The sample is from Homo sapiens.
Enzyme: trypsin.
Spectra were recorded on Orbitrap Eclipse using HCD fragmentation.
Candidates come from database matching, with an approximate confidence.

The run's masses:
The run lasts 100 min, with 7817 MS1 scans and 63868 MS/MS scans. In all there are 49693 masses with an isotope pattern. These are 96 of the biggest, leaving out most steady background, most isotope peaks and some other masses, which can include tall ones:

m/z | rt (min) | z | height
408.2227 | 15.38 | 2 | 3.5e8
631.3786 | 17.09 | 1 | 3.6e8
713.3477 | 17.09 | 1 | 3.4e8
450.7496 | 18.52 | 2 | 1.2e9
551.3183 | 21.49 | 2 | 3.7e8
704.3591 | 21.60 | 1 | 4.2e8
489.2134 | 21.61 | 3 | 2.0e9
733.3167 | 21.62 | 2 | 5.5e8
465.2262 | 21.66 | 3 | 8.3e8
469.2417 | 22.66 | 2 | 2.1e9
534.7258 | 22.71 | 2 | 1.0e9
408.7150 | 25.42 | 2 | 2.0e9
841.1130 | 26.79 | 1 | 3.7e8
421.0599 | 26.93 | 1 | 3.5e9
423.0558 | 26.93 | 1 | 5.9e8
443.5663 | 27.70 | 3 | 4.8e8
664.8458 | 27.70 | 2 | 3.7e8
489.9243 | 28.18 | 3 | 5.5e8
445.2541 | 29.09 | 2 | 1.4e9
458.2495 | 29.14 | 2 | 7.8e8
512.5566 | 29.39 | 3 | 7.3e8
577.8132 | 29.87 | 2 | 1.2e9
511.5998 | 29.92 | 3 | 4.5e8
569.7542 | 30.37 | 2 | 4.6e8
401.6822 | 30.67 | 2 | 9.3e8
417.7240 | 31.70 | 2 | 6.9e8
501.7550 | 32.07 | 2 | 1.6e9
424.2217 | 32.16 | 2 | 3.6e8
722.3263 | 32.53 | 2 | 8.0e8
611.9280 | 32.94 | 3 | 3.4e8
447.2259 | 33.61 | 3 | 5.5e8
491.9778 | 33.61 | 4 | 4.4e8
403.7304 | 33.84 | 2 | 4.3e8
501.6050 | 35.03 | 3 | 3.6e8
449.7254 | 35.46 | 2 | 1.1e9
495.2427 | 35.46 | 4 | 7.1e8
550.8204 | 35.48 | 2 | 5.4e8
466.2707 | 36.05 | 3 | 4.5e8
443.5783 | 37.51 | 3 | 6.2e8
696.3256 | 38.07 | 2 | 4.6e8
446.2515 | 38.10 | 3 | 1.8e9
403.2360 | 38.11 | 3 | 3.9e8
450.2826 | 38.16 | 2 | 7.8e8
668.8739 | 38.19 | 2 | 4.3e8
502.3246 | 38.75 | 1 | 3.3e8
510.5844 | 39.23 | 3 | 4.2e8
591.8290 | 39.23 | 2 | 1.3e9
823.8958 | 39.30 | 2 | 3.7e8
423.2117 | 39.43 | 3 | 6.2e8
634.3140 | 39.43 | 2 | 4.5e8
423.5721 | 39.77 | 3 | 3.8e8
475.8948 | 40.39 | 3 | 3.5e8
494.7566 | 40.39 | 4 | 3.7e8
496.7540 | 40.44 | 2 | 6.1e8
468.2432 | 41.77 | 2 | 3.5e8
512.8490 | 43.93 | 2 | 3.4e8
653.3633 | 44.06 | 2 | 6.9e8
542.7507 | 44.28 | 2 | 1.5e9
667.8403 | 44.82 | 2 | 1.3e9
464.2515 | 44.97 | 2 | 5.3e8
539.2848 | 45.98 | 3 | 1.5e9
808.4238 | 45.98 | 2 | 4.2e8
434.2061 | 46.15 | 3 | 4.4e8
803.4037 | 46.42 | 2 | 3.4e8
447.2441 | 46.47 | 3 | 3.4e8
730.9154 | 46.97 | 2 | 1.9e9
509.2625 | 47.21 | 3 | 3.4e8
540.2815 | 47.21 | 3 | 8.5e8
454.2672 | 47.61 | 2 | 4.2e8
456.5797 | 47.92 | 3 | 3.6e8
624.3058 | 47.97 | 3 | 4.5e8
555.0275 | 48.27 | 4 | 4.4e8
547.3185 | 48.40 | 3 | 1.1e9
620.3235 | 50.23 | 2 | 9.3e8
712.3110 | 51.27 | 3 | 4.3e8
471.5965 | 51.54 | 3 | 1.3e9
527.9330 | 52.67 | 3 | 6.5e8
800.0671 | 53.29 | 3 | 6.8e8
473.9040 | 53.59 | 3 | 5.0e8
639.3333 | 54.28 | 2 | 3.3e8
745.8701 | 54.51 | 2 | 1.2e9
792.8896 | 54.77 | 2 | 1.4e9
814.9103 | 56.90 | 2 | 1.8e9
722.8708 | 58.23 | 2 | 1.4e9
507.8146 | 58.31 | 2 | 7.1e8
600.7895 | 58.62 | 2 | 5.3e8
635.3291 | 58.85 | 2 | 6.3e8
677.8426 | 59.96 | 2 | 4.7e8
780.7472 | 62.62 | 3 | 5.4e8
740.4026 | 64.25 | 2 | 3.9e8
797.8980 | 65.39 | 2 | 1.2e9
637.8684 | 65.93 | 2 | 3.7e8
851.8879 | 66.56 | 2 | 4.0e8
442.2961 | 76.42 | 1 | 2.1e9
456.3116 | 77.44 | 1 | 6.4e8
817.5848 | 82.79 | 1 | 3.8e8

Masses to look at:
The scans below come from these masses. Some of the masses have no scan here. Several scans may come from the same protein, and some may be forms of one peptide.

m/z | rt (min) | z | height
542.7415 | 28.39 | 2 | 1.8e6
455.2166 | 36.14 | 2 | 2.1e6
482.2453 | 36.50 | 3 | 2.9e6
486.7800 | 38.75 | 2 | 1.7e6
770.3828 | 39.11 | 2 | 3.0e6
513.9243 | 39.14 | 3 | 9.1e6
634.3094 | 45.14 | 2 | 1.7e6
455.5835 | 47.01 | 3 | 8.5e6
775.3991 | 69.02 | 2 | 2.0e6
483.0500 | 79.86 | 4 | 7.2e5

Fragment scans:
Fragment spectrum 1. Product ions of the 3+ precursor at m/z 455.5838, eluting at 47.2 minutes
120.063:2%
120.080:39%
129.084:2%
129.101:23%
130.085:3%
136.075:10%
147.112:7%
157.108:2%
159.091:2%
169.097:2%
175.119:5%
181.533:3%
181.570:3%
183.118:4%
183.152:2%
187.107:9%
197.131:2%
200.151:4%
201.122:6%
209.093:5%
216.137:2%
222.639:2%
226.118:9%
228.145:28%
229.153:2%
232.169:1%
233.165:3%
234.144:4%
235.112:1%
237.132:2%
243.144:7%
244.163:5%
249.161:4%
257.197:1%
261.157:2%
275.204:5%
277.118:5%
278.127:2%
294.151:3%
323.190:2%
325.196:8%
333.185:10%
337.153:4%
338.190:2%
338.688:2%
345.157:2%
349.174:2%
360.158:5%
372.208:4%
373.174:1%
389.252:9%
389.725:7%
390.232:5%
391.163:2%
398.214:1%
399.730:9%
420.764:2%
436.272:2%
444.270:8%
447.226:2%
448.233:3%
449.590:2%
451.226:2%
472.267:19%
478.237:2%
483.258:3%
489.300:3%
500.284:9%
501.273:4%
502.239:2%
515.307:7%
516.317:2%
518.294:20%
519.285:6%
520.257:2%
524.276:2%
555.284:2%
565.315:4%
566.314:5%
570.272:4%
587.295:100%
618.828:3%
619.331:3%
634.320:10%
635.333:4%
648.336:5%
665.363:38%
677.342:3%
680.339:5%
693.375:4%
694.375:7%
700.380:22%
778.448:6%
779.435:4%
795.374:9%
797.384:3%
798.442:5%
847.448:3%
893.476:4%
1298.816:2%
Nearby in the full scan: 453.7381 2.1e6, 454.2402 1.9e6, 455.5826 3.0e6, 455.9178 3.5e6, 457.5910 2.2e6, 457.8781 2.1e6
Likeliest peptide: RAPFDLFENKK - 99%
Peak labels: 587.295 (b5); 120.080 (imm. F); 665.363 (y5); 228.145 (b2); 129.101 (y1-H2O); 700.380 (b6); 518.294 (y4); 472.267 (b4); 333.185 (y5²⁺); 389.252 (y3); 500.284 (y4-H2O); 444.270 (a4); 325.196 (b3); 147.112 (y1); 389.725 (y6²⁺); 243.144 (NK internal); 778.448 (y6); 360.158 (PFD internal); 277.118 (FE internal); 648.336 (y5-NH3); 501.273 (y4-NH3); 570.272 (b5-NH3); 200.151 (a2); 893.476 (y7); 130.085 (y1-NH3); 294.151 (b5²⁺); 847.448 (b7); 169.097 (AP internal); 391.163 (FEN internal); 257.197 (y2-H2O)

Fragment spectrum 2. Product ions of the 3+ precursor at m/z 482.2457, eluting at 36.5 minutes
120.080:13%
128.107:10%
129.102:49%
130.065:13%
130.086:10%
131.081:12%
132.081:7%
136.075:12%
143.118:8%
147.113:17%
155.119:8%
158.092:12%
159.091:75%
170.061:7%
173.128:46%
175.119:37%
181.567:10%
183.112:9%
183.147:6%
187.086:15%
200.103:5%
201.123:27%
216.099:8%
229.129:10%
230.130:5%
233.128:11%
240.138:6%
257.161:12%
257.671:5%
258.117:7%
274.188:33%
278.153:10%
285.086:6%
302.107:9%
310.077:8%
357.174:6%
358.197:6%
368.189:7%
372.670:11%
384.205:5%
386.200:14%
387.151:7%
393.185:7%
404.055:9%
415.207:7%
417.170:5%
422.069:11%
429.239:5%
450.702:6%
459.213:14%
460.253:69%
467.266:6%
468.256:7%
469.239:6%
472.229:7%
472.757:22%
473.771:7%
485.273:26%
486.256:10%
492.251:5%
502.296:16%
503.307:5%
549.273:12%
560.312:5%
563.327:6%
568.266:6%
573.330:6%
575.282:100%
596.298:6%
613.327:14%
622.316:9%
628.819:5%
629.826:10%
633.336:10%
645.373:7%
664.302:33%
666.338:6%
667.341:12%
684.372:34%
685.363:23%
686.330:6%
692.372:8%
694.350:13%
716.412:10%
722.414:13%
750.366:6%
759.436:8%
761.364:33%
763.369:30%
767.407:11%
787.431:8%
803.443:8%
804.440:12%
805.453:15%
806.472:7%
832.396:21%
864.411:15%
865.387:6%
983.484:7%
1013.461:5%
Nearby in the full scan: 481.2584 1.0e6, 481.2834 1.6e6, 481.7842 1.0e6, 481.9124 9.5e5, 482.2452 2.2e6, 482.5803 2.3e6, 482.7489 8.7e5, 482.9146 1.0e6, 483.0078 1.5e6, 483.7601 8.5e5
Likeliest peptide: KQEVQAWDGEVR - 99%
Peak labels: 575.282 (y5); 159.091 (imm. W); 460.253 (y4); 175.119 (y1); 684.372 (b6); 761.364 (y6); 274.188 (y2); 485.273 (b4); 832.396 (y7); 613.327 (b5); 386.200 (b3); 120.080 (b2-H2O²⁺); 257.161 (b2); 667.341 (b6-NH3); 158.092 (y1-NH3); 372.670 (y6-NH3²⁺); 368.189 (b3-H2O); 240.138 (b2-NH3); 467.266 (b4-H2O); 596.298 (b5-NH3)

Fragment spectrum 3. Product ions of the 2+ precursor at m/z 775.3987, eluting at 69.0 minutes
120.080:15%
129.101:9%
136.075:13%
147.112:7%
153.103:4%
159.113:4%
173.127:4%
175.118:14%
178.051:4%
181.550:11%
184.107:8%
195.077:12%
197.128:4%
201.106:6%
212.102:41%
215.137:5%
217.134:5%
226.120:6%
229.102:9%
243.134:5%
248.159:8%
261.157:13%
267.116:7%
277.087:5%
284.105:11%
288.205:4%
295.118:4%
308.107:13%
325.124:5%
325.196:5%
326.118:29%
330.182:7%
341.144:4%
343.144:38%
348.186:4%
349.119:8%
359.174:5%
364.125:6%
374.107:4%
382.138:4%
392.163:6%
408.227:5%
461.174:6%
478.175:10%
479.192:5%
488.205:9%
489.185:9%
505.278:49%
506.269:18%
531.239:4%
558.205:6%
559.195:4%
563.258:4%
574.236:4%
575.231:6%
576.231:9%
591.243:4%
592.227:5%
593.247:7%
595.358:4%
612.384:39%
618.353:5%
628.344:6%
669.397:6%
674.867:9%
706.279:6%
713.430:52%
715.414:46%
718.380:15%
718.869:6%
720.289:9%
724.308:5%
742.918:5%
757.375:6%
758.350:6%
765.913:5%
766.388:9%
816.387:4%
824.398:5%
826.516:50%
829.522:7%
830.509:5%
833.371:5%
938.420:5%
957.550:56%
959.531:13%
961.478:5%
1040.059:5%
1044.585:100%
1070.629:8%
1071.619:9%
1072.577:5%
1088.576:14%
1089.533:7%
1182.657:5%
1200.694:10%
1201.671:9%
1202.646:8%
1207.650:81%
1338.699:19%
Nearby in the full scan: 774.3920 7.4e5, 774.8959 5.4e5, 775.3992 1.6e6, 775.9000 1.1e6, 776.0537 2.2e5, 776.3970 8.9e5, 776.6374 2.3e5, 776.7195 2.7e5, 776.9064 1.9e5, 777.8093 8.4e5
Likeliest peptide: NPMYSMITPNILR - 99%
Peak labels: 1044.585 (y9); 1207.650 (y10); 957.550 (y8); 713.430 (y6); 826.516 (y7); 212.102 (b2); 612.384 (y5); 343.144 (b3); 326.118 (b3-NH3); 1338.699 (y11); 718.380 (y12²⁺); 175.118 (y1); 136.075 (imm. Y); 195.077 (b2-NH3); 488.205 (b4-H2O); 229.102 (PM internal); 766.388 (p-H2O²⁺); 489.185 (b4-NH3); 184.107 (a2); 593.247 (b5); 392.163 (PMY internal); 575.231 (b5-H2O); 201.106 (PM-CO internal); 706.279 (b6-H2O); 215.137 (IT internal); 938.420 (b8); 595.358 (y5-NH3); 197.128 (IT-H2O internal); 288.205 (y2)

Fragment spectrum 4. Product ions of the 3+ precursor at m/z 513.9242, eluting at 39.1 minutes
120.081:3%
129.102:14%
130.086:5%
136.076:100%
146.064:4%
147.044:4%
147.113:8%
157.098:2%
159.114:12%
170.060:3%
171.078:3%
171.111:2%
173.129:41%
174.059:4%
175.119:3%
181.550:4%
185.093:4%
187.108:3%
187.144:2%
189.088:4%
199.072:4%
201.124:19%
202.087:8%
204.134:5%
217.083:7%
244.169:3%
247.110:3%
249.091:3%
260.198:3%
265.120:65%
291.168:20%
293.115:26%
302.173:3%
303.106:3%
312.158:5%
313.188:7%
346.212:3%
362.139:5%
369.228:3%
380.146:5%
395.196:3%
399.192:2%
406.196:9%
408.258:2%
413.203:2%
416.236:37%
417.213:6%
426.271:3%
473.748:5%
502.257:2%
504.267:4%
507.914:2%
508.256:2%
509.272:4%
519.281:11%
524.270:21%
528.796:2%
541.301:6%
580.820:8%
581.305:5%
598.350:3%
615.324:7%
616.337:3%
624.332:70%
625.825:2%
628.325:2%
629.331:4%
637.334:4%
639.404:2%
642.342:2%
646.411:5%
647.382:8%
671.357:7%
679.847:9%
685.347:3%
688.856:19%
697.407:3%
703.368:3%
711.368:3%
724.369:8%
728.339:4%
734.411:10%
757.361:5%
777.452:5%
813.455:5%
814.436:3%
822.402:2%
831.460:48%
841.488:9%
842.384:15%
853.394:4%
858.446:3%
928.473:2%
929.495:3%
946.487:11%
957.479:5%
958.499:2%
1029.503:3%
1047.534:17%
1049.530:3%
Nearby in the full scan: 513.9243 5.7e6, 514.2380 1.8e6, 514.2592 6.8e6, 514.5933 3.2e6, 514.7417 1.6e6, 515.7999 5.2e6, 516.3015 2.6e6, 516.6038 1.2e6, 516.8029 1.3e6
Likeliest peptide: YESLTDPSKLDSGK - 99%
Peak labels: 136.076 (imm. Y); 624.332 (y12²⁺); 265.120 (a2); 831.460 (y8); 173.129 (SL-CO internal); 416.236 (y8²⁺); 293.115 (b2); 524.270 (y10²⁺); 291.168 (y3); 688.856 (y13²⁺); 201.124 (SL internal); 1047.534 (y10); 129.102 (y1-H2O); 946.487 (y9); 519.281 (y5); 734.411 (y7); 406.196 (y4); 679.847 (y13-H2O²⁺); 647.382 (y6); 147.113 (y1); 580.820 (y11²⁺); 615.324 (y12-H2O²⁺); 313.188 (PSK internal); 217.083 (ES internal); 541.301 (PSKLD internal); 380.146 (b3); 813.455 (y8-H2O); 130.086 (y1-NH3); 473.748 (y9²⁺); 362.139 (b3-H2O); 204.134 (y2); 189.088 (ES-CO internal); 199.072 (ES-H2O internal); 185.093 (PS internal); 187.108 (y2-NH3); 302.173 (SLT internal); 426.271 (PSKL internal); 814.436 (y8-NH3); 928.473 (y9-H2O); 157.098 (PS-CO internal); 507.914 (p-H2O³⁺); 502.257 (y5-NH3); 508.256 (p-NH3³⁺)

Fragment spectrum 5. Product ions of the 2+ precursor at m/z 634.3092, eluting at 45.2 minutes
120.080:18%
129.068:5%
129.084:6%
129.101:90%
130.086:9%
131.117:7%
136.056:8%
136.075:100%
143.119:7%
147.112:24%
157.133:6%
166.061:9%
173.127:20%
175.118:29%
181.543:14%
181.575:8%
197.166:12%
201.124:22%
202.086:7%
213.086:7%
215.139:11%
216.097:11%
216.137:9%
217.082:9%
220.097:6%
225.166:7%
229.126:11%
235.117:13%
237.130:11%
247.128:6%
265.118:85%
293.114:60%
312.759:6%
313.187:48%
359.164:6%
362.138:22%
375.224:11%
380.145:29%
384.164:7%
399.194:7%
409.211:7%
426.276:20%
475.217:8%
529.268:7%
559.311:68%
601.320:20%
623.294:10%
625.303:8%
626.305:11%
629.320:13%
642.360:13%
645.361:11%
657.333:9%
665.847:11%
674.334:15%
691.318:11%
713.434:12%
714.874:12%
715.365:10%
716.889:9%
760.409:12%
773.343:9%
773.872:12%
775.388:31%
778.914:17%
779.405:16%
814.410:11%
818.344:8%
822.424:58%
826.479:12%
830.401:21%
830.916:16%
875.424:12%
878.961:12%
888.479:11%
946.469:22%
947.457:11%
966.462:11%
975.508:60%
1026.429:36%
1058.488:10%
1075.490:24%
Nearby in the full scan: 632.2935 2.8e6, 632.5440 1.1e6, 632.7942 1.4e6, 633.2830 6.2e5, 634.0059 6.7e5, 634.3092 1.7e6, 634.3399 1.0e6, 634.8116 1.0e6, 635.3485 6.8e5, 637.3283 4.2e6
Relative to scan 4, the neutral mass is about 272.15 Da lighter. The peaks in common include that scan's b2 and b3. Moved by the same mass: that scan's y5 to 247.128 (y2 here), y8 to 559.311 (y5 here), y9 to 674.334 (y6 here), y10 to 775.388 (y7 here).
Likeliest peptide: YESLTDPSKLD - 99%
Peak labels: 136.075 (imm. Y); 265.118 (a2); 559.311 (y5); 293.114 (b2); 975.508 (y9); 313.187 (PSK internal); 775.388 (y7); 380.145 (b3); 362.138 (b3-H2O); 674.334 (y6); 888.479 (y8); 375.224 (y3); 625.303 (p-H2O²⁺); 475.217 (b4-H2O); 247.128 (y2)

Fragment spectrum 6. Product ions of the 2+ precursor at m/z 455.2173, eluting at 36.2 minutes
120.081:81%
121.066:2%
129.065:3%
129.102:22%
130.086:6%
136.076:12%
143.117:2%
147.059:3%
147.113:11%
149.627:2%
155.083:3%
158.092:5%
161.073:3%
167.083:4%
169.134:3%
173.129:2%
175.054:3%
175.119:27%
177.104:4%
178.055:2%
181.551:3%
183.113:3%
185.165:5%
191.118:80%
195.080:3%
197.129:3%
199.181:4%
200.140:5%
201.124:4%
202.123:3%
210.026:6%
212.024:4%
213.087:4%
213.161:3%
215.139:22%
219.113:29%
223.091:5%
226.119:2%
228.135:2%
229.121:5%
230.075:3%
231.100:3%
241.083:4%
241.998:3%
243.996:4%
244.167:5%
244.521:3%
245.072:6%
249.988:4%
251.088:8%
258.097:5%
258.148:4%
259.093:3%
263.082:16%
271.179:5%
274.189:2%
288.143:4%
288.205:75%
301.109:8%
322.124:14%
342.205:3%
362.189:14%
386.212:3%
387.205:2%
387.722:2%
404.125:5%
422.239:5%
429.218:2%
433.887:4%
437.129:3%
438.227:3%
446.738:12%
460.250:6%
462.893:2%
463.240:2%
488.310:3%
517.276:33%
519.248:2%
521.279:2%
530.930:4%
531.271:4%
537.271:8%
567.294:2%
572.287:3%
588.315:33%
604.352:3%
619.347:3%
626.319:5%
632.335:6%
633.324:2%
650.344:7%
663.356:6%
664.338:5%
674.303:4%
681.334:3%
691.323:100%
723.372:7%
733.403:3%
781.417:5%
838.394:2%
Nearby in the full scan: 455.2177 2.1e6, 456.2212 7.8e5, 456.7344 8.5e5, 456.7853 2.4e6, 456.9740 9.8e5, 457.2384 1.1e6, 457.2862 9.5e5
Likeliest peptide: AFCAGGDIR - 99%
Peak labels: 691.323 (y7); 120.081 (imm. F); 191.118 (a2); 288.205 (y2); 517.276 (y5); 588.315 (y6); 219.113 (b2); 175.119 (y1); 322.124 (b3); 251.088 (FC internal); 460.250 (y4); 271.179 (y2-NH3); 223.091 (FC-CO internal); 158.092 (y1-NH3); 229.121 (DI internal); 201.124 (DI-CO internal); 674.303 (y7-NH3); 129.065 (AG internal); 147.059 (CA-CO internal); 175.054 (CA internal); 838.394 (y8)

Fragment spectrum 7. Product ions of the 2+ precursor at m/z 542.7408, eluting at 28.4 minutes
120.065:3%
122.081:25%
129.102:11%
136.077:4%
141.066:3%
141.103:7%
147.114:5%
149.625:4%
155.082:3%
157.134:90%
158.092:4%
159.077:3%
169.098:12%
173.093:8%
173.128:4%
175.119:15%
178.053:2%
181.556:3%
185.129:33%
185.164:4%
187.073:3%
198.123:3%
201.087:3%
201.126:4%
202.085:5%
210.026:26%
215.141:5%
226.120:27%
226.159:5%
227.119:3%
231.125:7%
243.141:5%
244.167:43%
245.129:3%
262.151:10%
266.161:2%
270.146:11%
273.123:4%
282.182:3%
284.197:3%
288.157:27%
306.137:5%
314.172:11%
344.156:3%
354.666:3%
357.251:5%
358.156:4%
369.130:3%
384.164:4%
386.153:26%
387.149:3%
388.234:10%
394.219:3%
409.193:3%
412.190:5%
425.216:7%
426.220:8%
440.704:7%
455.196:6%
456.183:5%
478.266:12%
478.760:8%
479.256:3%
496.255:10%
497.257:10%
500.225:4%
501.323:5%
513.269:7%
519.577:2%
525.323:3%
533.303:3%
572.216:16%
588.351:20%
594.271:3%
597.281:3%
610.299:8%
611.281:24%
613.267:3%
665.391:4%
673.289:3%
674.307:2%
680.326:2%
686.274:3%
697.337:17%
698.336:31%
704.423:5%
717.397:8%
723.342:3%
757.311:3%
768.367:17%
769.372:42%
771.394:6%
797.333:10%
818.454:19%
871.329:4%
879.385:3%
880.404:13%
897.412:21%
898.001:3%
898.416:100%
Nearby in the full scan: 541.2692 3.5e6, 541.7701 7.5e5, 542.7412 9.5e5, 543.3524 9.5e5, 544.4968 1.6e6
Likeliest peptide: ADPQC[Carbamidomethyl]PQPAT - 95%
Peak labels: 898.416 (y8); 288.157 (y3); 386.153 (PQC[Carbamidomethyl] internal); 572.216 (b5); 880.404 (y8-H2O); 270.146 (y3-H2O); 797.333 (b7); 173.093 (y2-H2O); 513.269 (y5); 412.190 (b4); 159.077 (a2); 673.289 (y6); 187.073 (b2); 120.065 (y1)

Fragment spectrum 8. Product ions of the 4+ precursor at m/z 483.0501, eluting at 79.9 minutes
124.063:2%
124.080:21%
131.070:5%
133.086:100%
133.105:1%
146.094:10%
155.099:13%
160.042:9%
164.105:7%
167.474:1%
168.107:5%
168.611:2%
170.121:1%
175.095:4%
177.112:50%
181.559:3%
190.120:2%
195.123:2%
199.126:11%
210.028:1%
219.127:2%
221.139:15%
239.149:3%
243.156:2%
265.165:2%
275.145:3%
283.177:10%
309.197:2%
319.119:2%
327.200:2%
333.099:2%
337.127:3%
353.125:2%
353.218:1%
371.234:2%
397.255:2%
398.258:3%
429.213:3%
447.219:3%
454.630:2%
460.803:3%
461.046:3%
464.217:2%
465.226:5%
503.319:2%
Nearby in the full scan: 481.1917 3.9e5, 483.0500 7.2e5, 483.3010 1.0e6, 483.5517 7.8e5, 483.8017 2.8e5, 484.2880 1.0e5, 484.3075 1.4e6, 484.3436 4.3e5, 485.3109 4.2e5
Likeliest peptide: no reliable match

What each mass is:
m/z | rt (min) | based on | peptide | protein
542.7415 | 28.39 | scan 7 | ADPQC[Carbamidomethyl]PQPAT | C3 of Bos taurus, a contaminant
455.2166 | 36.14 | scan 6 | AFCAGGDIR | HIBCH
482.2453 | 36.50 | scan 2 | KQEVQAWDGEVR | USP5
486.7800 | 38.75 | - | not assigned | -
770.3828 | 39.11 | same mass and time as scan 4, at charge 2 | YESLTDPSKLDSGK | HSP90AB1 (or a close relative)
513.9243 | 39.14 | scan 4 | YESLTDPSKLDSGK | HSP90AB1 (or a close relative)
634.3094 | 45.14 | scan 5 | YESLTDPSKLD | HSP90AB1 (or a close relative)
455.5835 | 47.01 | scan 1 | RAPFDLFENKK | HSP90AB1 (or a close relative)
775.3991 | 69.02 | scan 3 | NPMYSMITPNILR | C3 of Bos taurus, a contaminant
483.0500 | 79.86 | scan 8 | not assigned | -

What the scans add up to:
- Scans 1, 4 and 5: 3 peptides of Heat shock protein HSP 90-beta (HSP90AB1, P08238). These scans cover residues 56-69 and 338-348 of its 724 residues. Each could also come from a close relative.
- Scans 3 and 7: 2 peptides of Complement C3 (C3, Q2UVX4, Bos taurus), a common contaminant. These scans cover residues 23-35 and 656-665 of its 1661 residues.